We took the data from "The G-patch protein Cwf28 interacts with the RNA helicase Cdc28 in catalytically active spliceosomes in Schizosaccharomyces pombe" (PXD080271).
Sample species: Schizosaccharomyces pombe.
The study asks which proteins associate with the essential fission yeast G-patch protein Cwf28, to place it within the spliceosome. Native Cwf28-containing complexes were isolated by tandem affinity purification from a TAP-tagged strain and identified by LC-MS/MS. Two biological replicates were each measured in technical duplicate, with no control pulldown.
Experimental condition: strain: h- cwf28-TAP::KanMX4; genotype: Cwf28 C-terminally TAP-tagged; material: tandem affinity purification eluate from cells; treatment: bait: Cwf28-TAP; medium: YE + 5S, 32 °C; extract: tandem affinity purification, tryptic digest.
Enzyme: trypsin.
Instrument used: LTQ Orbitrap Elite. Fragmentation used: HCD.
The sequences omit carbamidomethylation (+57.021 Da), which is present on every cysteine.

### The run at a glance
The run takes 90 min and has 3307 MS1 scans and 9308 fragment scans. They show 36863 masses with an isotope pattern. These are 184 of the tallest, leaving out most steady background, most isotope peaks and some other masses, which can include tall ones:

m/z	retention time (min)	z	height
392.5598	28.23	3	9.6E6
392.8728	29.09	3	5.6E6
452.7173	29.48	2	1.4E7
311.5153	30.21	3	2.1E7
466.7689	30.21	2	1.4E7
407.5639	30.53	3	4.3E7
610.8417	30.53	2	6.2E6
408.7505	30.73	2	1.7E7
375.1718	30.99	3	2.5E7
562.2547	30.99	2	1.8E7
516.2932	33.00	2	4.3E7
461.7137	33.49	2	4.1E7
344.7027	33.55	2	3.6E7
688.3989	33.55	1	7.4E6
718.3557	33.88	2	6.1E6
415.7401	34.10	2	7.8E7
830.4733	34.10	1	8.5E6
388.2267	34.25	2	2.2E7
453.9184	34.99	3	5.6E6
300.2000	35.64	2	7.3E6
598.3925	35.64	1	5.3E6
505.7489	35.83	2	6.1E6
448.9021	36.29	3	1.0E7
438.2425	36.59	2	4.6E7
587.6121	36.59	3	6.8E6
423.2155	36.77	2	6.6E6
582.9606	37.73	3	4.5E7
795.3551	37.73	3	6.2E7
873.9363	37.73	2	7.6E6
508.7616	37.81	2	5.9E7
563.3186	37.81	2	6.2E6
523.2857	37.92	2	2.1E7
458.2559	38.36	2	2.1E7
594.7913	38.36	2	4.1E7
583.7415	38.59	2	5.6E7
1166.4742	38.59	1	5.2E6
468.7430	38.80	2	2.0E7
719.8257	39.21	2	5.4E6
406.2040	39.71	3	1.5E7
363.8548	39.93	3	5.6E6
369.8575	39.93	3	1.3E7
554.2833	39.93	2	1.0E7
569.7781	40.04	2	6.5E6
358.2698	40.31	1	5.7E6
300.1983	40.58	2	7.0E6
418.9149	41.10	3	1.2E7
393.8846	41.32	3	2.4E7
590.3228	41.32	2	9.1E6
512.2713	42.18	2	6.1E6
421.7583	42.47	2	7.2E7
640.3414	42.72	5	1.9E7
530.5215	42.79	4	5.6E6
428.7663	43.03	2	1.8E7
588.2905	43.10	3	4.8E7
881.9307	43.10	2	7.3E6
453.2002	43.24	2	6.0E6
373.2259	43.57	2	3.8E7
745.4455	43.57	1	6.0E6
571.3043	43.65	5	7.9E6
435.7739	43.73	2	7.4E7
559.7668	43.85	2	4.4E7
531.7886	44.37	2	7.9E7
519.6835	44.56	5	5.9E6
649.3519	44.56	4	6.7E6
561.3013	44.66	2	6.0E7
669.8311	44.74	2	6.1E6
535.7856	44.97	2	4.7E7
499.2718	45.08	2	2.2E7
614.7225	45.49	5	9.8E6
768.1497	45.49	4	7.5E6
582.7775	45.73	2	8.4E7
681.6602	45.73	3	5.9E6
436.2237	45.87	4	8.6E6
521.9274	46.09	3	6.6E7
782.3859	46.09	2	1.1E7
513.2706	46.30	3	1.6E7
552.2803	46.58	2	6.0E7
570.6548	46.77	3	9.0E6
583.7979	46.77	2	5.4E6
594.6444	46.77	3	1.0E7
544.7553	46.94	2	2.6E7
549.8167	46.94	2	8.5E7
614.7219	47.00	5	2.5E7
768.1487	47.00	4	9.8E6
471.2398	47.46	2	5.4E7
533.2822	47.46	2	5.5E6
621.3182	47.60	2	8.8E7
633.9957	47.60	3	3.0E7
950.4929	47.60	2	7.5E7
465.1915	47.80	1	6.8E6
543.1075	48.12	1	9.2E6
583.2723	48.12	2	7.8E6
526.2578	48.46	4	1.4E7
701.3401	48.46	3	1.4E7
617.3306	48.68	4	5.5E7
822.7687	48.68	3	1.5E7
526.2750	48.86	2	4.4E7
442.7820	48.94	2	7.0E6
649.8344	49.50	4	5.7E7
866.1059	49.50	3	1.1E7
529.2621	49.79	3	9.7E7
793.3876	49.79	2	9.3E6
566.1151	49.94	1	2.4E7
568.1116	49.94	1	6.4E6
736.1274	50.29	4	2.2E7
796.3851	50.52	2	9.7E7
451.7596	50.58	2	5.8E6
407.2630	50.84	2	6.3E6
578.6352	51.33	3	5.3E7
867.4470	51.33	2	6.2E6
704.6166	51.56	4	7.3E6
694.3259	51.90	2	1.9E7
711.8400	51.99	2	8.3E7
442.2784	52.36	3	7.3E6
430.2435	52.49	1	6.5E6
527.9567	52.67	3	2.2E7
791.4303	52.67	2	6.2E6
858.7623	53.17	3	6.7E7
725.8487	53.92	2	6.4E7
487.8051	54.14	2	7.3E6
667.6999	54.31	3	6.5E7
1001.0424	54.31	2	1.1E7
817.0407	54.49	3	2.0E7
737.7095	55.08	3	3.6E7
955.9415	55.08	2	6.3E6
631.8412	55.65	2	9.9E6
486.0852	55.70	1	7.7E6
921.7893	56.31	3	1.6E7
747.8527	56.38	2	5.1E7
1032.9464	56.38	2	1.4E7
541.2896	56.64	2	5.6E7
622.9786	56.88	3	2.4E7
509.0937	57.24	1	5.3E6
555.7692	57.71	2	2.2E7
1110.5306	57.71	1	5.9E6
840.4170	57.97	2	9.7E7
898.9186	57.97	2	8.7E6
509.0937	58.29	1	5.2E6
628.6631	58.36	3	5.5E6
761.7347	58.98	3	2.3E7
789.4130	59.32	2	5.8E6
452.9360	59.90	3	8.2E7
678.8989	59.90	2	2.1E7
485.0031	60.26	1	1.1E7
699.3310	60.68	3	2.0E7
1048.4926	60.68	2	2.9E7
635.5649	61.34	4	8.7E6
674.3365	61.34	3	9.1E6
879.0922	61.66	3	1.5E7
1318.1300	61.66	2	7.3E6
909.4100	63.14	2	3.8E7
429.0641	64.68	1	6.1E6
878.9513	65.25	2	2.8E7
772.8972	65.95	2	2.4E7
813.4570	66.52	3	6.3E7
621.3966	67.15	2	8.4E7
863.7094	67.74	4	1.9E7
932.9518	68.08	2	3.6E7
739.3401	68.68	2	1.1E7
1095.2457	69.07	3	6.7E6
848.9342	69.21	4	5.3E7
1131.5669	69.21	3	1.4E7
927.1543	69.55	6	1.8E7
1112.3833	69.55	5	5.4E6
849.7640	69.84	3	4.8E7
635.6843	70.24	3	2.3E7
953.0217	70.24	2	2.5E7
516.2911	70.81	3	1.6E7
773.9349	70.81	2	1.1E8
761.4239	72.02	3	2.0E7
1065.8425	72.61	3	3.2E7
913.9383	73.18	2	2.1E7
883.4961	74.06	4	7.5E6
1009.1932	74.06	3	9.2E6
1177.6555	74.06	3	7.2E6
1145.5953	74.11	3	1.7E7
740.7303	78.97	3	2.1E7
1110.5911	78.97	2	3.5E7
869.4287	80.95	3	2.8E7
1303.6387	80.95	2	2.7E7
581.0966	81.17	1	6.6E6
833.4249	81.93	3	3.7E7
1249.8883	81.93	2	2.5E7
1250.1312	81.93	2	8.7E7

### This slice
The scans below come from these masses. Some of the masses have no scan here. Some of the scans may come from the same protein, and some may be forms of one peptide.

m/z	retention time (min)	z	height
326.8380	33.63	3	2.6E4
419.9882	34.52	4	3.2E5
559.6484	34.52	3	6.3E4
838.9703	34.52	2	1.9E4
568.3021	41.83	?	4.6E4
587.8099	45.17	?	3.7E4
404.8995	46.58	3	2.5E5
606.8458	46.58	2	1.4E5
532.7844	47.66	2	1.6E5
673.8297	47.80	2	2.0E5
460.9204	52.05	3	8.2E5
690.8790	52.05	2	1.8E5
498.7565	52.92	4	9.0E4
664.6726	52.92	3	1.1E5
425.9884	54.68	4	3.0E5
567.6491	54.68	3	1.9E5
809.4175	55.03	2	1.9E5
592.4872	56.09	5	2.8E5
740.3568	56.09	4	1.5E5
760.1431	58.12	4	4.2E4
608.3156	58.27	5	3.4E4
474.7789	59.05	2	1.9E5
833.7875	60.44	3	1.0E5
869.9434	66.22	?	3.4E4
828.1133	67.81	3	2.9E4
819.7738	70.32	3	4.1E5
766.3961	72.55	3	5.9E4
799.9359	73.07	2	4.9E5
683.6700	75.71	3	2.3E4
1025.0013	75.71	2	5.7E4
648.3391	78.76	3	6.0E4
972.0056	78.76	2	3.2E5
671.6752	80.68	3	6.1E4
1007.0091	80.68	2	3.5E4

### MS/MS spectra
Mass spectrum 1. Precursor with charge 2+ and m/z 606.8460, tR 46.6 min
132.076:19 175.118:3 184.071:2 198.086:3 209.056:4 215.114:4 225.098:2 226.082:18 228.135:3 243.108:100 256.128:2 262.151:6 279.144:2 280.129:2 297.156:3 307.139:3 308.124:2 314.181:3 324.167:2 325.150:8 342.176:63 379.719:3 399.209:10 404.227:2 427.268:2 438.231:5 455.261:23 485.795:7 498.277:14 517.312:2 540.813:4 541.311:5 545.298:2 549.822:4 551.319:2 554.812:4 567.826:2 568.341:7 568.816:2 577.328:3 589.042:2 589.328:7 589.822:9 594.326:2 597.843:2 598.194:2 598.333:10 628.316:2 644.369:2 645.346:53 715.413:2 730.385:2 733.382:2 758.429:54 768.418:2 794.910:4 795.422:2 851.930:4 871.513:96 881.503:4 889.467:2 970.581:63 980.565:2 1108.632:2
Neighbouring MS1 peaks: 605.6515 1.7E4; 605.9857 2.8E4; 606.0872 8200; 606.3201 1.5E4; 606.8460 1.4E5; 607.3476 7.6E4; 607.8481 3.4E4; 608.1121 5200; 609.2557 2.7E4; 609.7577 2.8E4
Proposed peptide: NQVLIFVHSR - confident, 99%
Source protein: Pre-mRNA-splicing factor brr2 (brr2, Q9UT24)
Matched peaks: 243.108: b2 | 871.513: y7 | 970.581: y8 | 342.176: b3 | 758.429: y6 | 645.346: y5 | 455.261: b4 | 226.082: b2-NH3 | 498.277: y4 | 399.209: y3 | 598.333: precursor-NH3++ | 325.150: b3-NH3 | 485.795: y8++ | 568.341: b5 | 262.151: y2 | 541.311: y9-NH3++ | 438.231: b4-NH3 | 215.114: a2 | 549.822: y9++ | 540.813: y9-H2O++ | 228.135: int. QV | 314.181: a3 | 379.719: y6++ | 175.118: y1 | 715.413: b6 | 225.098: b2-H2O | 551.319: b5-NH3 | 324.167: b3-H2O | 628.316: y5-NH3 | 597.843: precursor-H2O++ | 427.268: a4

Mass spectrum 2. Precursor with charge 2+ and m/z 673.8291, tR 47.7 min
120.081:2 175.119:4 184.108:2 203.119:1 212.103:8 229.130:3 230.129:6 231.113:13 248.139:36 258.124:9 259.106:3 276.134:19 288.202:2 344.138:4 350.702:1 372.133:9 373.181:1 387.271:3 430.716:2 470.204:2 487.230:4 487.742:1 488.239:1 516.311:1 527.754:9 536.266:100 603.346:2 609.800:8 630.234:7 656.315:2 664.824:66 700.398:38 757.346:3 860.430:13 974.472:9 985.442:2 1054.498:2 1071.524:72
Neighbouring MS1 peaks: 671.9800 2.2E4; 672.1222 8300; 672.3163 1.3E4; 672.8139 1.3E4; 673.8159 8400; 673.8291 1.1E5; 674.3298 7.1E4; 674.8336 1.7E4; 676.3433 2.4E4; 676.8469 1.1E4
Proposed peptide: QFPNCPSEVIR - confident, 99%
Source protein: Pre-mRNA-splicing factor brr2 (brr2, Q9UT24)
Matched peaks: 536.266: y9++ | 1071.524: y9 | 664.824: precursor-H2O++ | 700.398: y6 | 248.139: a2 | 276.134: b2 | 860.430: y7 | 527.754: y9-NH3++ | 974.472: y8 | 372.133: int. PNC | 258.124: b2-H2O | 212.103: int. PN | 609.800: y10++ | 630.234: b5-NH3 | 487.230: b4 | 175.119: y1 | 259.106: b2-NH3 | 387.271: y3 | 430.716: y7++ | 470.204: b4-NH3 | 288.202: y2 | 603.346: y5 | 1054.498: y9-NH3 | 120.081: F immonium | 184.108: int. PN-CO | 488.239: y8++ isotope | 516.311: y4 | 350.702: y6++ | 487.742: y8++

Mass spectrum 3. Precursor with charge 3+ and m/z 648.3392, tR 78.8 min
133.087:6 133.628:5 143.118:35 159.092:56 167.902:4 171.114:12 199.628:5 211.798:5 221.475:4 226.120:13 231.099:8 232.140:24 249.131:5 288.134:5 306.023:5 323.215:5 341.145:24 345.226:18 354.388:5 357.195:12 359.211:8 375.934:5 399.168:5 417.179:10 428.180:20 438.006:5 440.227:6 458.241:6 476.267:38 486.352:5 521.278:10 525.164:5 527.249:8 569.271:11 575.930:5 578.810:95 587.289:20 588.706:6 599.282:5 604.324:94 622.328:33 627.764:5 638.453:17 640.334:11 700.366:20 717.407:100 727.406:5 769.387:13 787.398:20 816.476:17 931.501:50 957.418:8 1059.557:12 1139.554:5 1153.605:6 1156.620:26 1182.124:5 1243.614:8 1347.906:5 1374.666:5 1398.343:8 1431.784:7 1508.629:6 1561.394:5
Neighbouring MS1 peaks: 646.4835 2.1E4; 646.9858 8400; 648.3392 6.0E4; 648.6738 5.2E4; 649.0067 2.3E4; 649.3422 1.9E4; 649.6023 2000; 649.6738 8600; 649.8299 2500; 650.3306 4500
Proposed peptide: GIWTELSPQDVLQMLGR - confident, 99%
Source protein: Pre-mRNA-splicing factor brr2 (brr2, Q9UT24)
Matched peaks: 717.407: y6 | 578.810: y10++ | 604.324: y5 | 159.092: W immonium | 931.501: y8 | 476.267: y4 | 143.118: a2 | 622.328: y11++ | 1156.620: y10 | 341.145: int. PQD | 232.140: y2 | 428.180: int. SPQD | 587.289: b5 | 787.398: b7 | 700.366: b6 | 345.226: y3 | 816.476: y7 | 226.120: int. PQ | 769.387: b7-H2O | 357.195: b3 | 1059.557: y9 | 171.114: b2 | 569.271: b5-H2O | 417.179: int. WTE | 521.278: y9-H2O++ | 359.211: y6++ | 231.099: int. TE | 440.227: b4-H2O | 458.241: b4 | 399.168: int. WTE-H2O | 288.134: int. WT

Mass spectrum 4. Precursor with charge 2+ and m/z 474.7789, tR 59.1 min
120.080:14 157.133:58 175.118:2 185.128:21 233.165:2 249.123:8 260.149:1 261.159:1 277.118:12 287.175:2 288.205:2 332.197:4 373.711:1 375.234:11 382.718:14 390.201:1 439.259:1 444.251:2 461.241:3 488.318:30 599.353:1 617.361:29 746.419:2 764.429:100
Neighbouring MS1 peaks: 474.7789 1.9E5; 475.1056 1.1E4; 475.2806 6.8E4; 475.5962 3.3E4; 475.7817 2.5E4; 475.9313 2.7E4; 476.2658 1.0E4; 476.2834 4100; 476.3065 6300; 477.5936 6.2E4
Proposed peptide: AIFEISLR - confident, 99%
Source protein: Pre-mRNA-splicing factor brr2 (brr2, Q9UT24)
Matched peaks: 764.429: y6 | 157.133: a2 | 488.318: y4 | 617.361: y5 | 185.128: b2 | 120.080: F immonium | 382.718: y6++ | 277.118: int. FE | 375.234: y3 | 249.123: int. FE-CO | 332.197: b3 | 461.241: b4 | 175.118: y1 | 233.165: int. IF-CO | 288.205: y2 | 746.419: y6-H2O | 390.201: int. IFE | 261.159: int. IF | 599.353: y5-H2O | 373.711: y6-H2O++ | 439.259: y7++

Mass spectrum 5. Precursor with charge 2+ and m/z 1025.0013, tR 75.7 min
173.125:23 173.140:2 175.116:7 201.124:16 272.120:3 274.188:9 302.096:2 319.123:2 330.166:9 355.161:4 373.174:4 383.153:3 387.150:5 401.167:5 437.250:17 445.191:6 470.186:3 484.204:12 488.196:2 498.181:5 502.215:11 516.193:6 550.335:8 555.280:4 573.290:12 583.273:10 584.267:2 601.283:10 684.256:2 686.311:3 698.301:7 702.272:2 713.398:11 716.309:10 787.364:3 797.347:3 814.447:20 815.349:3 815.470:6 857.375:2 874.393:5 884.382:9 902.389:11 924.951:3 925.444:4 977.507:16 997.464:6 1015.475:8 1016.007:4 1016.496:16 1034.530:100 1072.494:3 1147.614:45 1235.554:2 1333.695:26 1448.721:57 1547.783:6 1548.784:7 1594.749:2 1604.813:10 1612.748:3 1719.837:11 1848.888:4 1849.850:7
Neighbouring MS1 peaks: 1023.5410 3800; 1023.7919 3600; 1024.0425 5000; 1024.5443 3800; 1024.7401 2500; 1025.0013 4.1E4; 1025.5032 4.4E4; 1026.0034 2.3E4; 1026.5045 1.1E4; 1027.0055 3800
Proposed peptide: SIEDGVDWLGYTYLYVR - confident, 99%
Source protein: Pre-mRNA-splicing factor brr2 (brr2, Q9UT24)
Matched peaks: 1034.530: y8 | 1448.721: y11 | 1147.614: y9 | 1333.695: y10 | 814.447: y6 | 437.250: y3 | 1016.496: precursor-NH3++ | 201.124: b2 | 977.507: y7 | 484.204: b5-H2O | 573.290: a6 | 902.389: b8 | 1719.837: y14 | 713.398: y5 | 502.215: b5 | 716.309: b7 | 583.273: b6-H2O | 601.283: b6 | 1604.813: y13 | 274.188: y2 | 330.166: b3 | 884.382: b8-H2O | 1015.475: b9 | 550.335: y4 | 1548.784: y12 isotope | 698.301: b7-H2O | 445.191: b4 | 997.464: b9-H2O | 1547.783: y12 | 874.393: a8 | 401.167: int. EDGV | 387.150: int. DGVD | 1848.888: y15 | 1072.494: b10 | 1612.748: b14 | 924.951: y15++ | 302.096: int. EDG | 1235.554: b11 | 1594.749: b14-H2O

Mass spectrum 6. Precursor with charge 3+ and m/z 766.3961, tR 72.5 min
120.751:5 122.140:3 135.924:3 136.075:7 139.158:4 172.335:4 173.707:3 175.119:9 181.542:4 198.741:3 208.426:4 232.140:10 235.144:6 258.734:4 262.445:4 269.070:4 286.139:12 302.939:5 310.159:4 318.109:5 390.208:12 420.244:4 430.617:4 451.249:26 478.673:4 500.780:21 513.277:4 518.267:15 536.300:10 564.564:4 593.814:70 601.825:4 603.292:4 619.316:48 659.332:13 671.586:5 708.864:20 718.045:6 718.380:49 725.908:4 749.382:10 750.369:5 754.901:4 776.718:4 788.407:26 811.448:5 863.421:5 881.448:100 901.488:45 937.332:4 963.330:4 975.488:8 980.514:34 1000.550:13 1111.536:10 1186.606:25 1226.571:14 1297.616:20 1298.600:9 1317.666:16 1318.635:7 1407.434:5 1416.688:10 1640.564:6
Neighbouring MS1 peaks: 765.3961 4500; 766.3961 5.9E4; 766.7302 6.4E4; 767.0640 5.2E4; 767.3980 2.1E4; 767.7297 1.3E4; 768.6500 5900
Proposed peptide: QRLDGFALVADMVYVTQSAGR - confident, 99%
Source protein: Pre-mRNA-splicing factor brr2 (brr2, Q9UT24)
Matched peaks: 881.448: y8 | 593.814: b11++ | 718.380: y7 | 619.316: y6 | 901.488: b8 | 980.514: y9 | 451.249: b8++ | 788.407: b7 | 1186.606: b11 | 500.780: b9++ | 708.864: b13++ | 1297.616: y12 | 1317.666: b12 | 518.267: y5 | 1226.571: y11 | 659.332: b12++ | 1000.550: b9 | 286.139: int. LDG | 390.208: y4 | 1111.536: y10 | 536.300: b10++ | 232.140: y2 | 175.119: y1 | 136.075: Y immonium | 863.421: y8-H2O | 318.109: int. ADM | 310.159: y6++ | 513.277: b4

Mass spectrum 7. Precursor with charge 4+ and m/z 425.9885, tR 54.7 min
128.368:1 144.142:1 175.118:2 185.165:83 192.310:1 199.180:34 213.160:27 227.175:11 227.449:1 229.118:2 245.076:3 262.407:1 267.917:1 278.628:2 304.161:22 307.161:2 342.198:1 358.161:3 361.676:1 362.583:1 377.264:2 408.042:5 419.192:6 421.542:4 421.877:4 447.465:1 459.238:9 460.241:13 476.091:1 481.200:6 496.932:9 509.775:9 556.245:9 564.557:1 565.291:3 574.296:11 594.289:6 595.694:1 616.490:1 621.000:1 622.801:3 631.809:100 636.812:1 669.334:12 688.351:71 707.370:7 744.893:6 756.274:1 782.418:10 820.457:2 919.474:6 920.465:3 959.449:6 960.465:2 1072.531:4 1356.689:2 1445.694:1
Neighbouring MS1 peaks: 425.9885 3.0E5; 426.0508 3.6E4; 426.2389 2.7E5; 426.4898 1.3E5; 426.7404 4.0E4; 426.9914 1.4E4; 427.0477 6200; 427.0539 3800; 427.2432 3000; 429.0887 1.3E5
Proposed peptide: LVIIDEVHLLHDER - confident, 99%
Source protein: Pre-mRNA-splicing factor brr2 (brr2, Q9UT24)
Matched peaks: 631.809: y10++ | 185.165: a2 | 688.351: y11++ | 199.180: int. II-CO | 213.160: b2 | 304.161: y2 | 460.241: y7++ | 669.334: y5 | 227.175: int. II | 574.296: y9++ | 782.418: y6 | 556.245: y4 | 459.238: y11+++ | 496.932: y12+++ | 509.775: y8++ | 919.474: y7 | 744.893: y12++ | 481.200: int. DEVH | 419.192: y3 | 421.877: y10+++ isotope | 421.542: y10+++ | 358.161: int. IDE | 565.291: y9-H2O++ | 622.801: y10-H2O++ | 245.076: int. DE | 278.628: y4++ | 229.118: int. ID | 307.161: y7+++ | 175.118: y1

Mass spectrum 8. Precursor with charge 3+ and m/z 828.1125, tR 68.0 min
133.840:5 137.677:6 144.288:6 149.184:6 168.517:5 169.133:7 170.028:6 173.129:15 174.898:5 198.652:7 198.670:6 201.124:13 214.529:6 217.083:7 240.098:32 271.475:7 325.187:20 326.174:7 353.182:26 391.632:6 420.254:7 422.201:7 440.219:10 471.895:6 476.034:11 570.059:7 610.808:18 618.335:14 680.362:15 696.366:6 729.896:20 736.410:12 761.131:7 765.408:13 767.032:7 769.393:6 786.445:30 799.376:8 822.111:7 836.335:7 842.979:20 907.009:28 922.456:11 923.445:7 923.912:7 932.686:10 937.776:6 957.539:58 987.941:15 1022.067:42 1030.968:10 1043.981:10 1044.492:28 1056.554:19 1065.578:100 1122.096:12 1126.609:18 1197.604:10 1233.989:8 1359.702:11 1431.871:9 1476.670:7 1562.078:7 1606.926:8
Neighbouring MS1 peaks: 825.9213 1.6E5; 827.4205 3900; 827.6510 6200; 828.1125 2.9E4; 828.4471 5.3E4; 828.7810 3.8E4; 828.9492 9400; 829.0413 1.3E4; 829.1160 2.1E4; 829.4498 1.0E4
Proposed peptide: [Gln->pyro-Glu]-QQISETQIIVTTPEKWDIITR - probable, 90%
Source protein: Pre-mRNA-splicing factor brr2 (brr2, Q9UT24)
Matched peaks: 1065.578: y18++ | 957.539: y16++ | 1022.067: y17++ | 240.098: b2 | 786.445: y13++ | 907.009: y15++ | 353.182: b3 | 325.187: a3 | 729.896: y12++ | 842.979: y14++ | 1056.554: y18-H2O++ | 680.362: y11++ | 173.129: int. IS-CO | 201.124: int. IS | 1122.096: y19++ | 1359.702: y11 | 440.219: b4 | 422.201: b4-H2O | 217.083: int. SE | 822.111: precursor-H2O+++

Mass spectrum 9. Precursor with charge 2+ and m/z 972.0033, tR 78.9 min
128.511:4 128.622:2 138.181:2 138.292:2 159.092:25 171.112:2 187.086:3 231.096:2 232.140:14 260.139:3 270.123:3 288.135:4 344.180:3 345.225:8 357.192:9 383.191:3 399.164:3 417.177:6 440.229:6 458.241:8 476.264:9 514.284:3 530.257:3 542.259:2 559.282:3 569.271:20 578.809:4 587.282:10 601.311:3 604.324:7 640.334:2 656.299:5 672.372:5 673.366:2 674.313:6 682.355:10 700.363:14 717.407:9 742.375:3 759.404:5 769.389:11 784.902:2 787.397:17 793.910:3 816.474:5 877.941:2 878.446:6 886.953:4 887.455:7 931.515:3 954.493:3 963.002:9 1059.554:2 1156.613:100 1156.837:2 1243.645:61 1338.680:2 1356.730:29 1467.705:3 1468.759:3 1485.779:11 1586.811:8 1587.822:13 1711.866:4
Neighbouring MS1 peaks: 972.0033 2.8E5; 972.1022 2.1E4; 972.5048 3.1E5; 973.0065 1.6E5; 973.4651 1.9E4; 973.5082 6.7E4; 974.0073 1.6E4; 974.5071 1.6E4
Same neutral mass as scan 3, in a different charge state and at about the same time. Shared peaks include scan 3's y3, y4, y5, y6, y7, y9, y10 and y10++.
Proposed peptide: GIWTELSPQDVLQMLGR - confident, 99%
Source protein: Pre-mRNA-splicing factor brr2 (brr2, Q9UT24)
Matched peaks: 1156.613: y10 | 1243.645: y11 | 1356.730: y12 | 159.092: W immonium | 569.271: b5-H2O | 787.397: b7 | 232.140: y2 | 700.363: b6 | 1587.822: y14 isotope | 769.389: b7-H2O | 1485.779: y13 | 587.282: b5 | 682.355: b6-H2O | 357.192: b3 | 476.264: y4 | 963.002: precursor-H2O++ | 717.407: y6 | 458.241: b4 | 1586.811: y14 | 345.225: y3 | 604.324: y5 | 887.455: y15++ isotope | 417.177: int. WTE | 878.446: y15-NH3++ | 440.229: b4-H2O | 759.404: a7 | 672.372: a6 | 816.474: y7 | 886.953: y15++ | 578.809: y10++ | 288.135: int. WT | 1711.866: b15 | 530.257: int. IWTE | 1468.759: y13-NH3 | 399.164: int. WTE-H2O | 270.123: int. WT-H2O | 344.180: int. TEL | 260.139: int. WT-CO | 793.910: y14++ | 231.096: int. TE | 784.902: y14-H2O++ | 877.941: y15-H2O++ | 171.112: b2 | 1059.554: y9

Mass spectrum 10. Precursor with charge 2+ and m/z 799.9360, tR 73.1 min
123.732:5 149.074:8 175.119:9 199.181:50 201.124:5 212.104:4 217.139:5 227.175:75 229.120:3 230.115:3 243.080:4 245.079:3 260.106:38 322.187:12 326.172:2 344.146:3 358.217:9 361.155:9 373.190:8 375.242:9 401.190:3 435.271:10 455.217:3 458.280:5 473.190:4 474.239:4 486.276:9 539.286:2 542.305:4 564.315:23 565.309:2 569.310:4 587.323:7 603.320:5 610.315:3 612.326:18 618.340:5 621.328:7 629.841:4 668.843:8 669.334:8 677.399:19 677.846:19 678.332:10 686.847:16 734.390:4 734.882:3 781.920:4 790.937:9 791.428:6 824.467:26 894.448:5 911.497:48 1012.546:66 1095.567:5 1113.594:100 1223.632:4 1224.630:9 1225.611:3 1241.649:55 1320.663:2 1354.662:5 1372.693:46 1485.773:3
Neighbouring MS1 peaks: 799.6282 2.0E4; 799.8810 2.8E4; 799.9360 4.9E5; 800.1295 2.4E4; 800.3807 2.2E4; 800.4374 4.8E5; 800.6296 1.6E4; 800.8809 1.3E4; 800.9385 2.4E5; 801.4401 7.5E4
Proposed peptide: LLMQTTSFIELFR - confident, 99%
Source protein: Pre-mRNA-splicing factor brr2 (brr2, Q9UT24)
Matched peaks: 1113.594: y9 | 227.175: b2 | 1012.546: y8 | 1241.649: y10 | 199.181: a2 | 911.497: y7 | 1372.693: y11 | 260.106: int. MQ | 824.467: y6 | 564.315: y4 | 677.846: y11-H2O++ | 677.399: y5 | 612.326: y10-H2O++ | 686.847: y11++ | 322.187: y2 | 678.332: y11-NH3++ | 435.271: y3 | 358.217: b3 | 790.937: precursor-H2O++ | 361.155: int. MQT | 175.119: y1 | 1224.630: y10-NH3 | 486.276: b4 | 373.190: int. LMQ | 621.328: y10++ | 587.323: b5 | 791.428: precursor-NH3++ | 458.280: a4 | 474.239: int. LMQT | 1223.632: y10-H2O | 734.390: y12-H2O++ | 212.104: int. QT-H2O | 569.310: b5-H2O | 230.115: int. QT | 734.882: y12-NH3++ | 1485.773: y12
Further peaks fit a co-eluting peptide: DIDELPEPSNMKDYSEIPVEEFGAAMLR (4+), giving 229.120: b2 | 344.146: b3 | 473.190: b4 | 618.340: y6 | 894.448: y8

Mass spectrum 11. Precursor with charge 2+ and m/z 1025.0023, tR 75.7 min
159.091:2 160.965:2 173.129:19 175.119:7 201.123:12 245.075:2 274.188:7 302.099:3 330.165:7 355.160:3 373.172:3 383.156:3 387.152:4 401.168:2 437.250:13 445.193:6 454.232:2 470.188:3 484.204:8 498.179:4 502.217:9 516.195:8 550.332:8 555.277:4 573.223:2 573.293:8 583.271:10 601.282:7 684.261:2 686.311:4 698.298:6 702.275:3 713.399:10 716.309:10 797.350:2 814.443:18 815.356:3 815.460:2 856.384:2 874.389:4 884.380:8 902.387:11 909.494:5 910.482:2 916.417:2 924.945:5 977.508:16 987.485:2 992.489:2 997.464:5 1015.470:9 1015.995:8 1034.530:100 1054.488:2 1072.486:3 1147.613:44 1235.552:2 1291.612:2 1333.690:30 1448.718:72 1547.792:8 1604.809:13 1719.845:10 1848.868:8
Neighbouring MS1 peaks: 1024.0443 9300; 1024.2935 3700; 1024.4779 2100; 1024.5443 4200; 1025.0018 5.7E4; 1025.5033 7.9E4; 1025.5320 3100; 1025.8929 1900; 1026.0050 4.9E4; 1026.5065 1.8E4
Same precursor as scan 5 and at about the same time. Recurring here: scan 5's y9, y10, y11, y12, y13, y14, y15 and y15++.
Proposed peptide: SIEDGVDWLGYTYLYVR - confident, 99%
Source protein: Pre-mRNA-splicing factor brr2 (brr2, Q9UT24)
Matched peaks: 1034.530: y8 | 1448.718: y11 | 1147.613: y9 | 1333.690: y10 | 173.129: a2 | 814.443: y6 | 977.508: y7 | 1604.809: y13 | 437.250: y3 | 201.123: b2 | 902.387: b8 | 716.309: b7 | 1719.845: y14 | 583.271: b6-H2O | 713.399: y5 | 1015.470: b9 | 502.217: b5 | 550.332: y4 | 884.380: b8-H2O | 1848.868: y15 | 1547.792: y12 | 1015.995: precursor-H2O++ | 484.204: b5-H2O | 601.282: b6 | 175.119: y1 | 274.188: y2 | 330.165: b3 | 698.298: b7-H2O | 445.193: b4 | 924.945: y15++ | 997.464: b9-H2O | 874.389: a8 | 387.152: int. DGVD | 302.099: int. EDG | 1072.486: b10 | 401.168: int. EDGV | 245.075: int. ED | 159.091: W immonium | 1054.488: b10-H2O | 1235.552: b11

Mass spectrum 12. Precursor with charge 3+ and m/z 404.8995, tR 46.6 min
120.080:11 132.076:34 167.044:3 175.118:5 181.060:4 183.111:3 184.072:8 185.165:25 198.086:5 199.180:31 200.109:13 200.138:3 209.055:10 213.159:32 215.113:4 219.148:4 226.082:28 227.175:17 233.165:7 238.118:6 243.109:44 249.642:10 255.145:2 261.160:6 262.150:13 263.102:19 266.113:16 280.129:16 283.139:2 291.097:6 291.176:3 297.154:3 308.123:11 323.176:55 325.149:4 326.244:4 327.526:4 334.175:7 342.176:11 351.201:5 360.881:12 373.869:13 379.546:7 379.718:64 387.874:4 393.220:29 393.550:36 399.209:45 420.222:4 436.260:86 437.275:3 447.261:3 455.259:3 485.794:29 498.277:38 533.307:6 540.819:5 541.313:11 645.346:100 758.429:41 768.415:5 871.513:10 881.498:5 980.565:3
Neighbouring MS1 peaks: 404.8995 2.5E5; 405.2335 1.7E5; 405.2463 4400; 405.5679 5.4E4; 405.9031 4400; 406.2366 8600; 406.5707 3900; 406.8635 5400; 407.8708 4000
Same neutral mass as scan 1, in a different charge state and at about the same time. The peaks in common include that scan's y2, y3, y4, y5, y6, y6++, y7 and y8++.
Proposed peptide: NQVLIFVHSR - confident, 99%
Source protein: Pre-mRNA-splicing factor brr2 (brr2, Q9UT24)
Matched peaks: 645.346: y5 | 436.260: y7++ | 379.718: y6++ | 323.176: y5++ | 399.209: y3 | 243.109: b2 | 758.429: y6 | 498.277: y4 | 213.159: int. VL | 199.180: int. LI-CO | 485.794: y8++ | 226.082: b2-NH3 | 185.165: int. VL-CO | 227.175: int. LI | 200.109: y3++ | 262.150: y2 | 541.313: y9-NH3++ | 342.176: b3 | 120.080: F immonium | 249.642: y4++ | 871.513: y7 | 233.165: int. IF-CO | 261.160: int. IF | 540.819: y9-H2O++ | 175.118: y1 | 325.149: b3-NH3 | 326.244: int. VLI | 215.113: a2 | 455.259: b4 | 291.176: y7+++

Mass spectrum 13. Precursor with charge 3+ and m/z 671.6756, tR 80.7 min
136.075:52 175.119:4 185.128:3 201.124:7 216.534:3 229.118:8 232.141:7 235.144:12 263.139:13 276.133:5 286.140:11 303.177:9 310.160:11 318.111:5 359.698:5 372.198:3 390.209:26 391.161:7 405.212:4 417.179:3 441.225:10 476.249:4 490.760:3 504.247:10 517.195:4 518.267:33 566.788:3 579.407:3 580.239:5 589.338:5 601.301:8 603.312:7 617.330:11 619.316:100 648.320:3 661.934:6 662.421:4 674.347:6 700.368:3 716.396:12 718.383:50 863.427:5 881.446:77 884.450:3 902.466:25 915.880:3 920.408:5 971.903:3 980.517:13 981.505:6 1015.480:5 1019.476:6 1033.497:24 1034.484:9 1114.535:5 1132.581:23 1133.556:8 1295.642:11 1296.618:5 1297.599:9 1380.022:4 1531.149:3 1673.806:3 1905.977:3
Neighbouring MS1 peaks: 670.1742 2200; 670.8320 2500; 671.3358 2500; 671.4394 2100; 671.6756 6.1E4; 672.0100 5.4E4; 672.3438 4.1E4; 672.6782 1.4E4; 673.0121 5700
Compared with scan 6, the neutral mass is about 284.16 Da lighter. Recurring here: that scan's y2, y4, y5, y6, y6++, y7, y8 and y9. Moved by the same mass: scan 6's b4 to 229.118 (b2 here), b7 to 504.247 (b5 here), b8 to 617.330 (b6 here), b9 to 716.396 (b7 here), b12 to 1033.497 (b10 here).
Proposed peptide: LDGFALVADMVYVTQSAGR - confident, 99%
Source protein: Pre-mRNA-splicing factor brr2 (brr2, Q9UT24)
Matched peaks: 619.316: y6 | 881.446: y8 | 136.075: Y immonium | 718.383: y7 | 518.267: y5 | 390.209: y4 | 902.466: b9 | 1033.497: b10 | 1132.581: b11 | 980.517: y9 | 263.139: int. VY | 716.396: b7 | 235.144: int. VY-CO | 1295.642: b12 | 617.330: b6 | 286.140: b3 | 310.160: y6++ | 504.247: b5 | 441.225: y8++ | 303.177: y3 | 601.301: y6-H2O | 229.118: b2 | 201.124: a2 | 232.141: y2 | 391.161: int. DGFA | 1015.480: b10-H2O | 589.338: a6 | 276.133: int. GFA | 318.111: int. ADM | 359.698: y7++ | 863.427: y8-H2O | 175.119: y1 | 476.249: a5 | 490.760: y9++ | 700.368: y7-H2O | 372.198: y4-H2O | 884.450: b9-H2O | 417.179: int. VADM | 185.128: int. AL

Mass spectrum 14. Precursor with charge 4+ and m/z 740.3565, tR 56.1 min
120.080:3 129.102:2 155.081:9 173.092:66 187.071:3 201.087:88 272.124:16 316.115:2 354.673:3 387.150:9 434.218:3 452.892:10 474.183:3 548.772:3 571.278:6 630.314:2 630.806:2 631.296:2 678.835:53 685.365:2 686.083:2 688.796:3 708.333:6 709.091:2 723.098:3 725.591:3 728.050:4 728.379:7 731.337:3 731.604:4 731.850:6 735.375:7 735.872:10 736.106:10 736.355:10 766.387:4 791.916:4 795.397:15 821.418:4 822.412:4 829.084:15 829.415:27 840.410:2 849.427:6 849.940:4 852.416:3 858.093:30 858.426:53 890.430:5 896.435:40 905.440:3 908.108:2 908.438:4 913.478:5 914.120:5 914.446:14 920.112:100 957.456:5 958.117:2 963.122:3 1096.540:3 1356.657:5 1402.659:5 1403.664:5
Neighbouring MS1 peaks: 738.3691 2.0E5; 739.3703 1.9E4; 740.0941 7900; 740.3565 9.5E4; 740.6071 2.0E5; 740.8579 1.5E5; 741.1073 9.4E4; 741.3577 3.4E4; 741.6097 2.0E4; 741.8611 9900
Proposed peptide: AEADSTSDENLKDLLPYGFAIHHAGMR - confident, 99%
Source protein: Pre-mRNA-splicing factor brr2 (brr2, Q9UT24)
Matched peaks: 920.112: y25+++ | 201.087: b2 | 173.092: a2 | 678.835: y12++ | 858.426: y23+++ isotope | 896.435: y24+++ | 858.093: y23+++ | 829.415: y22+++ isotope | 272.124: b3 | 829.084: y22+++ | 795.397: y21+++ | 736.106: precursor-NH3++++ | 452.892: y12+++ | 735.872: y13++ isotope | 736.355: precursor-NH3++++ isotope | 387.150: b4 | 728.379: y19+++ isotope | 735.375: y13++ | 708.333: y6 | 849.427: y15++ | 571.278: y5 | 913.478: y16++ | 1356.657: y12 | 821.418: y7 | 766.387: y20+++ | 728.050: y19+++ | 791.916: y14++ | 548.772: y10++ | 474.183: b5 | 434.218: y4 | 688.796: b13++ | 354.673: y6++ | 1096.540: y10 | 120.080: F immonium | 963.122: y26+++ | 187.071: int. AD | 630.314: y11++ | 316.115: int. EAD

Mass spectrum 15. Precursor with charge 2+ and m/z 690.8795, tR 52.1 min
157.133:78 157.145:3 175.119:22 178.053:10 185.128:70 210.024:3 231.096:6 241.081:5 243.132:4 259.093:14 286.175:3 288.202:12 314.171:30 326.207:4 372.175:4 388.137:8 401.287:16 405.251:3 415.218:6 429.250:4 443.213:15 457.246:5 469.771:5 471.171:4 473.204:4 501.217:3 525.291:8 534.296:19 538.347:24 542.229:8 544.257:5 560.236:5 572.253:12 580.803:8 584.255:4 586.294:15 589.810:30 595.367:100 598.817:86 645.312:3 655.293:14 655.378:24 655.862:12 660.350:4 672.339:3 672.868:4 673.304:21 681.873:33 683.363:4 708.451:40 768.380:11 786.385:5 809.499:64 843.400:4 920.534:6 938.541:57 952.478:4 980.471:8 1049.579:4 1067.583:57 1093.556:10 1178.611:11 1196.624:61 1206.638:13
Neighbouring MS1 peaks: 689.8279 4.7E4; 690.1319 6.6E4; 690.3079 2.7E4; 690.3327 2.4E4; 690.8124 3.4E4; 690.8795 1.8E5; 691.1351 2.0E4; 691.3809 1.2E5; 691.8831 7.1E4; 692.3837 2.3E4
Proposed peptide: ALEEETIGHLLR - confident, 99%
Source protein: Pre-mRNA-splicing factor brr2 (brr2, Q9UT24)
Matched peaks: 595.367: y5 | 598.817: y10++ | 157.133: a2 | 185.128: b2 | 809.499: y7 | 1196.624: y10 | 938.541: y8 | 1067.583: y9 | 708.451: y6 | 681.873: precursor-H2O++ | 589.810: y10-H2O++ | 314.171: b3 | 538.347: y4 | 175.119: y1 | 673.304: b6 | 534.296: y9++ | 401.287: y3 | 443.213: b4 | 259.093: int. EE | 655.293: b6-H2O | 1206.638: b11 | 572.253: b5 | 288.202: y2 | 1178.611: y10-H2O | 768.380: b7-H2O | 1093.556: b10 | 525.291: y9-H2O++ | 388.137: int. EEE | 980.471: b9 | 415.218: a4 | 920.534: y8-H2O | 231.096: int. ET | 544.257: a5 | 469.771: y8++ | 241.081: int. EE-H2O | 786.385: b7 | 1049.579: y9-H2O | 372.175: int. LEE | 243.132: int. LE | 952.478: a9 | 286.175: a3 | 645.312: a6 | 501.217: int. LEEE | 405.251: y7++

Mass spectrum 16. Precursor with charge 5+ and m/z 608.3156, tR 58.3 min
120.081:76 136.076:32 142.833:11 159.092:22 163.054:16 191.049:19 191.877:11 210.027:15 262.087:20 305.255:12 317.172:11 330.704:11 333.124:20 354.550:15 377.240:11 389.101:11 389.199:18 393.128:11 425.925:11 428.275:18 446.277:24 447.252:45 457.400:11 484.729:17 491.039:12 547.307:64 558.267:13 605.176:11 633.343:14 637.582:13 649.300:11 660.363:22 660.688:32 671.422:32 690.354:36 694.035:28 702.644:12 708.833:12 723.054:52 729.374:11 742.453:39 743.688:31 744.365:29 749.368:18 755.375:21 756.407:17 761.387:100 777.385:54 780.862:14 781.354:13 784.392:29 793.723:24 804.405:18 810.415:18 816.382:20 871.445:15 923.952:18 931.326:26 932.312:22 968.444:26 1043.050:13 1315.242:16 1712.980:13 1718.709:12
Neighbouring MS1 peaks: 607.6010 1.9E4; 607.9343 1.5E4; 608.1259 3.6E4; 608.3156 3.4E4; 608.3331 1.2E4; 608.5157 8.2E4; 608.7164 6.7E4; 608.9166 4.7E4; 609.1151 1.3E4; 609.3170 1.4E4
Proposed peptide: KGLFYFDSTYRPCPLKQEFIGITEK - probable, 90%
Source protein: Pre-mRNA-splicing factor brr2 (brr2, Q9UT24)
Matched peaks: 761.387: y19+++ | 120.081: F immonium | 547.307: y5 | 723.054: y18+++ | 136.076: Y immonium | 744.365: b18+++ | 694.035: y17+++ | 446.277: b4 | 660.363: y16+++ | 810.415: y20+++ | 756.407: b6 | 871.445: b7 | 330.704: y6++ | 729.374: b12-H2O++

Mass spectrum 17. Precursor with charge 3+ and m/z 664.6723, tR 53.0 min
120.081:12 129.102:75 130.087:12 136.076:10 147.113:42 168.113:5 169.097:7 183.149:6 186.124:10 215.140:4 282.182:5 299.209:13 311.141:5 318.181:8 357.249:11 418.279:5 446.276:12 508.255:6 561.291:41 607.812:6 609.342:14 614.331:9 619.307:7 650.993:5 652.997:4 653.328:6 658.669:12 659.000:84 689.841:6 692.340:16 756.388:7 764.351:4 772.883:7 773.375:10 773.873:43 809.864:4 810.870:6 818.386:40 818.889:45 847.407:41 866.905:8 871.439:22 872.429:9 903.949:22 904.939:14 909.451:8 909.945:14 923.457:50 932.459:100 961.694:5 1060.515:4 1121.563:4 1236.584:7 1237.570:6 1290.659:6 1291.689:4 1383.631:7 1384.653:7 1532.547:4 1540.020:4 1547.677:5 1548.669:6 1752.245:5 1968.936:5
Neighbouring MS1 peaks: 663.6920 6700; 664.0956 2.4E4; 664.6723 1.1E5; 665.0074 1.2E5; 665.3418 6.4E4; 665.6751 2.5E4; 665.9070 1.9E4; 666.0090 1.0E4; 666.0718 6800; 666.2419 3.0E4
Proposed peptide: KGLFYFDSTYRPCPLK - confident, 99%
Source protein: Pre-mRNA-splicing factor brr2 (brr2, Q9UT24)
Matched peaks: 932.459: y15++ | 659.000: precursor-NH3+++ | 129.102: y1-H2O | 923.457: b15++ | 818.889: b13++ isotope | 773.873: y12++ | 147.113: y1 | 847.407: y13++ | 561.291: y9++ | 818.386: b13++ | 871.439: b7 | 903.949: y14++ | 692.340: y11++ | 609.342: b5 | 299.209: b3 | 658.669: precursor-H2O+++ | 446.276: b4 | 130.087: y1-NH3 | 120.081: F immonium | 357.249: y3 | 136.076: Y immonium | 186.124: b2 | 614.331: y5 | 318.181: int. GLF | 866.905: b14++ | 169.097: b2-NH3 | 689.841: b11++ | 508.255: int. STYR | 168.113: b2-H2O | 311.141: int. FY | 282.182: b3-NH3 | 418.279: a4 | 809.864: b13-NH3++ | 1121.563: y9

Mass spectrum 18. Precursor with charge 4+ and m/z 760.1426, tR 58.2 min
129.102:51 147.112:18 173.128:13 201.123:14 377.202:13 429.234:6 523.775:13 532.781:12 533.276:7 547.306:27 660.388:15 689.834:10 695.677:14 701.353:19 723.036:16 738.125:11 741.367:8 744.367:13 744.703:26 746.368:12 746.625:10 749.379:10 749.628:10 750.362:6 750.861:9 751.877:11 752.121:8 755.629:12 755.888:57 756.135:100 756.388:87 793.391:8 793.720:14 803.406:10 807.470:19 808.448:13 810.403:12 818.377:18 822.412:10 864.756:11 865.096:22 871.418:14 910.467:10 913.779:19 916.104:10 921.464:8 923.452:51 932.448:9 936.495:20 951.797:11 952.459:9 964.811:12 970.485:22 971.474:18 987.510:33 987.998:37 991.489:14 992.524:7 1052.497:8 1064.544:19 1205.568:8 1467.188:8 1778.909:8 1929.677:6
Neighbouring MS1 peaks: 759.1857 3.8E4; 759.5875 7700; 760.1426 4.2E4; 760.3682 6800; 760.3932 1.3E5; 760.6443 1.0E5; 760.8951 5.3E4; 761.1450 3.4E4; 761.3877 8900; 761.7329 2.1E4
The same neutral mass as scan 16, in a different charge state and at about the same time. Recurring here: scan 16's b18+++, y5 and y20+++.
Proposed peptide: KGLFYFDSTYRPCPLKQEFIGITEK - confident, 99%
Source protein: Pre-mRNA-splicing factor brr2 (brr2, Q9UT24)
Matched peaks: 756.135: precursor-NH3++++ isotope | 756.388: precursor-NH3++++ 2nd isotope | 755.888: precursor-NH3++++ | 129.102: y1-H2O | 923.452: b15++ | 987.510: b16++ | 547.306: y5 | 744.703: b18+++ isotope | 865.096: y21+++ isotope | 970.485: y24+++ | 936.495: y8 | 913.779: y22+++ | 807.470: y7 | 701.353: b17+++ | 1064.544: y9 | 818.377: b13++ | 147.112: y1 | 723.036: y18+++ | 660.388: y6 | 793.720: b19+++ isotope | 871.418: b7 | 377.202: y3 | 744.367: b18+++ | 523.775: y9-H2O++ | 532.781: y9++ | 755.629: precursor-H2O++++ | 810.403: y20+++ | 864.756: y21+++ | 689.834: b11++ | 793.391: b19+++ | 921.464: b23+++

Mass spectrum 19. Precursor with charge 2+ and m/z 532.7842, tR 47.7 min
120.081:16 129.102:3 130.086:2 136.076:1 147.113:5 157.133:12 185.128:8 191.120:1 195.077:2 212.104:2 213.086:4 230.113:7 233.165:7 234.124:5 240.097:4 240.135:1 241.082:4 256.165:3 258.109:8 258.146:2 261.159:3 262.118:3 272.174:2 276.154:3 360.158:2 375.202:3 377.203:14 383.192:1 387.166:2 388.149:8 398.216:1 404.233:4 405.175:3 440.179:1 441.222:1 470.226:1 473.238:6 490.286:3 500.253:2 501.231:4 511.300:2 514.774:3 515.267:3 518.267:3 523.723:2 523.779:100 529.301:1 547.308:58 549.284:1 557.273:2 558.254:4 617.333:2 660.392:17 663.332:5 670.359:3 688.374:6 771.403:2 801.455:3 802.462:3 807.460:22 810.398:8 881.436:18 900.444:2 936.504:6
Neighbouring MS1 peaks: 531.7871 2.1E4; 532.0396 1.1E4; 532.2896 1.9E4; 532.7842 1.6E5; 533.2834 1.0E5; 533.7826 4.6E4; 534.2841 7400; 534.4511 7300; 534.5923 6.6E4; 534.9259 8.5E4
Relative to scan 18, this peptide measures about 1972.99 Da lighter. The peaks in common include scan 18's y1, y3, y5, y6, y7 and y8.
Proposed peptide: QEFIGITEK - confident, 99%
Source protein: Pre-mRNA-splicing factor brr2 (brr2, Q9UT24)
Matched peaks: 523.779: precursor-H2O++ | 547.308: y5 | 807.460: y7 | 660.392: y6 | 120.081: F immonium | 377.203: y3 | 388.149: b3-NH3 | 258.109: b2 | 230.113: a2 | 233.165: int. FI-CO | 688.374: b6 | 936.504: y8 | 147.113: y1 | 240.097: b2-H2O | 241.082: b2-NH3 | 501.231: b4-NH3 | 558.254: b5-NH3 | 404.233: y7++ | 276.154: y2 | 405.175: b3 | 670.359: b6-H2O | 518.267: b4 | 490.286: y4 | 129.102: y1-H2O | 261.159: int. FI | 900.444: b8-H2O | 771.403: b7-H2O | 258.146: y2-H2O | 500.253: b4-H2O | 557.273: b5-H2O | 130.086: y1-NH3 | 387.166: b3-H2O | 529.301: y5-H2O
Further peaks fit a co-eluting peptide: ALAFNSISDK (2+), giving 185.128: b2 | 256.165: b3 | 549.284: y5 | 663.332: y6 | 810.398: y7 | 881.436: y8

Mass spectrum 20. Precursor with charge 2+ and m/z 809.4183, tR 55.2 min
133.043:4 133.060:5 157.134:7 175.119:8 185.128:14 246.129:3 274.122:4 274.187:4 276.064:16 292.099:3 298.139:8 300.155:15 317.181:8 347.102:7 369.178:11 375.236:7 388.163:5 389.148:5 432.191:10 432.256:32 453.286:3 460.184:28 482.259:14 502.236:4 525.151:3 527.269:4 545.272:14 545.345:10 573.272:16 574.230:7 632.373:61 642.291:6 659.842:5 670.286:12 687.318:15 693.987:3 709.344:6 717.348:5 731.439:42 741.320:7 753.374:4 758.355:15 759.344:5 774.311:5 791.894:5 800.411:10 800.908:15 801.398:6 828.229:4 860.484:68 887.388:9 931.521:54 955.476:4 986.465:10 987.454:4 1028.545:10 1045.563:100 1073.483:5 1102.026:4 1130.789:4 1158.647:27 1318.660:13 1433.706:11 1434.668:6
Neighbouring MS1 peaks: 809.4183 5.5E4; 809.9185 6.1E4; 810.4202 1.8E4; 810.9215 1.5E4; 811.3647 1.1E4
Proposed peptide: LADCLNAEVSLGTVR - confident, 99%
Source protein: Pre-mRNA-splicing factor brr2 (brr2, Q9UT24)
Matched peaks: 1045.563: y10 | 860.484: y8 | 632.373: y6 | 931.521: y9 | 731.439: y7 | 432.256: y4 | 460.184: b4 | 1158.647: y11 | 573.272: b5 | 276.064: int. DC | 687.318: b6 | 758.355: b7 | 300.155: b3 | 800.908: precursor-NH3++ | 185.128: b2 | 545.272: a5 | 1318.660: y12 | 670.286: b6-NH3 | 1433.706: y13 | 800.411: precursor-H2O++ | 986.465: b9 | 1028.545: y10-NH3 | 545.345: y5 | 432.191: a4 | 887.388: b8 | 175.119: y1 | 157.134: a2 | 375.236: y3 | 741.320: b7-NH3 | 347.102: int. ADC | 659.842: y12++ | 1073.483: b10 | 717.348: y13++ | 389.148: int. DCL | 388.163: int. CLN | 274.187: y2 | 133.043: C(cam) immonium | 274.122: int. CL | 246.129: int. CL-CO

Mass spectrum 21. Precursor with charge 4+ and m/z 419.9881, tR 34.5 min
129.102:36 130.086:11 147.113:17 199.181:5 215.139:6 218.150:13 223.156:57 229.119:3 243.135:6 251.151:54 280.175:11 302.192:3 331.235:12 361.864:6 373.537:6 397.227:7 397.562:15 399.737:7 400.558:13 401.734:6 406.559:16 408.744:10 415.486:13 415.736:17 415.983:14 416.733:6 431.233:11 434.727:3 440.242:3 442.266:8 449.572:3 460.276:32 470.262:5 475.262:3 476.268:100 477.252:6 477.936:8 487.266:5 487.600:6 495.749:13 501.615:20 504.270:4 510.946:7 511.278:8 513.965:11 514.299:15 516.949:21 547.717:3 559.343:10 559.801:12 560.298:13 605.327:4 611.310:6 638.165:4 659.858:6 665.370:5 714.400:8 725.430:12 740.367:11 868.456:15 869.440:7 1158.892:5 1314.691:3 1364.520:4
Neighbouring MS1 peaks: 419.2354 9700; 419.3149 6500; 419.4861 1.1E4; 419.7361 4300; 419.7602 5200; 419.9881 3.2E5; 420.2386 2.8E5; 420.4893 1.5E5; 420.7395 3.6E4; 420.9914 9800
Proposed peptide: HIPVREEEKVELAK - confident, 99%
Source protein: Pre-mRNA-splicing factor brr2 (brr2, Q9UT24)
Matched peaks: 476.268: y12+++ | 223.156: a2 | 251.151: b2 | 129.102: y1-H2O | 460.276: y4 | 147.113: y1 | 415.736: precursor-NH3++++ | 406.559: b10+++ | 514.299: y13+++ isotope | 415.983: precursor-NH3++++ isotope | 495.749: b8++ | 218.150: y2 | 415.486: precursor-H2O++++ | 560.298: b9++ isotope | 331.235: y3 | 559.801: b9++ | 513.965: y13+++ | 130.086: y1-NH3 | 431.233: b7++ | 280.175: y5++ | 559.343: y5 | 408.744: y7++ | 714.400: b6-H2O | 442.266: y4-H2O | 511.278: b13+++ isotope | 510.946: b13+++ | 399.737: y7-H2O++ | 487.600: b12+++ isotope | 215.139: int. EL-CO | 243.135: int. EL | 611.310: int. PVREE | 373.537: b9+++ | 487.266: b12+++ | 665.370: y11++ | 229.119: int. VE | 302.192: b5++ | 449.572: b11+++

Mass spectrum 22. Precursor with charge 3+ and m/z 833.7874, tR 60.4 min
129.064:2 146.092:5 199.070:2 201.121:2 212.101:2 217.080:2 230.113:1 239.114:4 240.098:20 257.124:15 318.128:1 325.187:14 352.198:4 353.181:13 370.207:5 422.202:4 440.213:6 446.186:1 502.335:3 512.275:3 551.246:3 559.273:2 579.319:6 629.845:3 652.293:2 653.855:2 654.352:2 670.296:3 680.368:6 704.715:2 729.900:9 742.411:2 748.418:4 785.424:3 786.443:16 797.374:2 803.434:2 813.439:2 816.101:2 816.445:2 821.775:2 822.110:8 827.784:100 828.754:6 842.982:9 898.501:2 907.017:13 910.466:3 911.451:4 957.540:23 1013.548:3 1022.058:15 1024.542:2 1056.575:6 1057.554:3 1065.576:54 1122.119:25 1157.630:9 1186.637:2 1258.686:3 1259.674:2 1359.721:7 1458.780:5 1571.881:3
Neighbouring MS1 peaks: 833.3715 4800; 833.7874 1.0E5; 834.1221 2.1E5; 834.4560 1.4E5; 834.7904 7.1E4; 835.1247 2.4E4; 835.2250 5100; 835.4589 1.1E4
Against scan 8, the neutral mass is about 17.02 Da heavier. The peaks in common include that scan's y12++, y13++, y14++, y15++, y16++, y17++, y18++ and y19++. Shifted by that mass: scan 8's b2 to 257.124, b3 to 370.207.
Proposed peptide: QQISETQIIVTTPEKWDIITR - confident, 99%
Source protein: Pre-mRNA-splicing factor brr2 (brr2, Q9UT24)
Matched peaks: 827.784: precursor-H2O+++ | 1065.576: y18++ | 1122.119: y19++ | 957.540: y16++ | 240.098: b2-NH3 | 786.443: y13++ | 1022.058: y17++ | 257.124: b2 | 353.181: b3-NH3 | 907.017: y15++ | 1157.630: y9 | 729.900: y12++ | 842.982: y14++ | 1359.721: y11 | 1056.575: y18-H2O++ | 579.319: y9++ | 680.368: y11++ | 440.213: b4-NH3 | 370.207: b3 | 748.418: y19+++ | 239.114: b2-H2O | 911.451: b8-NH3 | 352.198: b3-H2O | 629.845: y10++ | 1258.686: y10 | 785.424: y6-H2O | 502.335: y4 | 1571.881: y13 | 910.466: b8-H2O | 1013.548: y17-NH3++ | 212.101: int. TQ-H2O | 797.374: b7-H2O | 803.434: y6 | 199.070: int. SE-H2O | 898.501: y15-NH3++ | 201.121: int. IS | 217.080: int. SE | 446.186: int. SETQ | 318.128: int. SET | 230.113: int. TQ

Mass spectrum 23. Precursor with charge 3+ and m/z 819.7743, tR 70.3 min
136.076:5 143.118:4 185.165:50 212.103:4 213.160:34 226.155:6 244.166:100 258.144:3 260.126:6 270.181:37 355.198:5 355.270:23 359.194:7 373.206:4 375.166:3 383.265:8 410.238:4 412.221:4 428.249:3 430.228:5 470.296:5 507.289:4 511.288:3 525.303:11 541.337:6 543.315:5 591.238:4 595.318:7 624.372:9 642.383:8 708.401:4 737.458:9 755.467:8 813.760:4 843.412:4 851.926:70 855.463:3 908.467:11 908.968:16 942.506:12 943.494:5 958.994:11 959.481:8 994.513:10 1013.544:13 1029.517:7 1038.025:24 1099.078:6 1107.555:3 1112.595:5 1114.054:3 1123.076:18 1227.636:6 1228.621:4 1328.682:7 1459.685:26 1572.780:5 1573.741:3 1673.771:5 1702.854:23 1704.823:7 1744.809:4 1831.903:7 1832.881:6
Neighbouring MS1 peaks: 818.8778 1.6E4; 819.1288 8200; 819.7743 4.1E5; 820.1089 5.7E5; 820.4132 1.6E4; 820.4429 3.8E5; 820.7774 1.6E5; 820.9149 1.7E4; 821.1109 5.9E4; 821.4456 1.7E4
Proposed peptide: LVGLSATLPNYTDVASFLHVDPK - confident, 99%
Source protein: Pre-mRNA-splicing factor brr2 (brr2, Q9UT24)
Matched peaks: 244.166: y2 | 851.926: y15++ | 185.165: a2 | 270.181: b3 | 213.160: b2 | 1038.025: y19++ | 1702.854: y15 | 355.270: a4 | 1123.076: y21++ | 908.968: y16++ isotope | 1013.544: y9 | 942.506: y8 | 958.994: y17++ | 908.467: y16++ | 994.513: y18++ | 624.372: b7-H2O | 737.458: b8-H2O | 383.265: b4 | 755.467: b8 | 642.383: b7 | 1328.682: y12 | 359.194: y3 | 595.318: y5 | 1029.517: y19-NH3++ | 1227.636: y11 | 226.155: y2-H2O | 260.126: int. SAT | 1099.078: b21-NH3++ | 541.337: b6 | 136.076: Y immonium | 470.296: b5 | 1112.595: y10 | 212.103: int. PN | 708.401: y6 | 813.760: precursor-H2O+++ | 373.206: int. LSAT | 591.238: int. PNYTD | 843.412: y15-NH3++ | 258.144: int. GLS | 855.463: y7 | 375.166: int. PNY

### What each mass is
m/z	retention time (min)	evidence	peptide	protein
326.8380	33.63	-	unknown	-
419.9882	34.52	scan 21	HIPVREEEKVELAK	brr2
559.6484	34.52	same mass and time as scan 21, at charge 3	HIPVREEEKVELAK	brr2
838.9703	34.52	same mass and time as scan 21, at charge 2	HIPVREEEKVELAK	brr2
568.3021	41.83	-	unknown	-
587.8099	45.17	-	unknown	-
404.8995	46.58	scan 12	NQVLIFVHSR	brr2
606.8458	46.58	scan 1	NQVLIFVHSR	brr2
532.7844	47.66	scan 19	QEFIGITEK	brr2
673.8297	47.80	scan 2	QFPNCPSEVIR	brr2
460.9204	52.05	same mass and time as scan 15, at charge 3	ALEEETIGHLLR	brr2
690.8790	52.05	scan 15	ALEEETIGHLLR	brr2
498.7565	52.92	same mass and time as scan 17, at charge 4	KGLFYFDSTYRPCPLK	brr2
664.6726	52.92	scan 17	KGLFYFDSTYRPCPLK	brr2
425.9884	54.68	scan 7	LVIIDEVHLLHDER	brr2
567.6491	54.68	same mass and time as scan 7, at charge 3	LVIIDEVHLLHDER	brr2
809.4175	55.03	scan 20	LADCLNAEVSLGTVR	brr2
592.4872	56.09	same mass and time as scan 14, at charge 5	AEADSTSDENLKDLLPYGFAIHHAGMR	brr2
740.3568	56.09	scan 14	AEADSTSDENLKDLLPYGFAIHHAGMR	brr2
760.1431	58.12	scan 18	KGLFYFDSTYRPCPLKQEFIGITEK	brr2
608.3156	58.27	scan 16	KGLFYFDSTYRPCPLKQEFIGITEK	brr2
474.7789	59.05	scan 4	AIFEISLR	brr2
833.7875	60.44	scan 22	QQISETQIIVTTPEKWDIITR	brr2
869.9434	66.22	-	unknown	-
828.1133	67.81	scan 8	[Gln->pyro-Glu]-QQISETQIIVTTPEKWDIITR	brr2
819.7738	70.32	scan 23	LVGLSATLPNYTDVASFLHVDPK	brr2
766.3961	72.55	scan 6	QRLDGFALVADMVYVTQSAGR	brr2
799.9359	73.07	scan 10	LLMQTTSFIELFR	brr2
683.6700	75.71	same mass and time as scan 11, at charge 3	SIEDGVDWLGYTYLYVR	brr2
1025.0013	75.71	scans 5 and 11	SIEDGVDWLGYTYLYVR	brr2
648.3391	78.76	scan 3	GIWTELSPQDVLQMLGR	brr2
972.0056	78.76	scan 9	GIWTELSPQDVLQMLGR	brr2
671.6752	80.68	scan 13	LDGFALVADMVYVTQSAGR	brr2
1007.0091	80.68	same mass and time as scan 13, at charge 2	LDGFALVADMVYVTQSAGR	brr2

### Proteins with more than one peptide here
- Scans 1, 2, 3, 4, 5, 6, 7, 8, 9, 10, 11, 12, 13, 14, 15, 16, 17, 18, 19, 20, 21, 22 and 23: 18 peptides of Pre-mRNA-splicing factor brr2 (brr2, Q9UT24). These scans cover residues 617-637, 650-663, 687-734, 758-767, 781-792, 803-829, 878-894, 936-967, 1042-1054, 1064-1077, 1108-1128, 1132-1139 and 1169-1179 of its 2176 residues.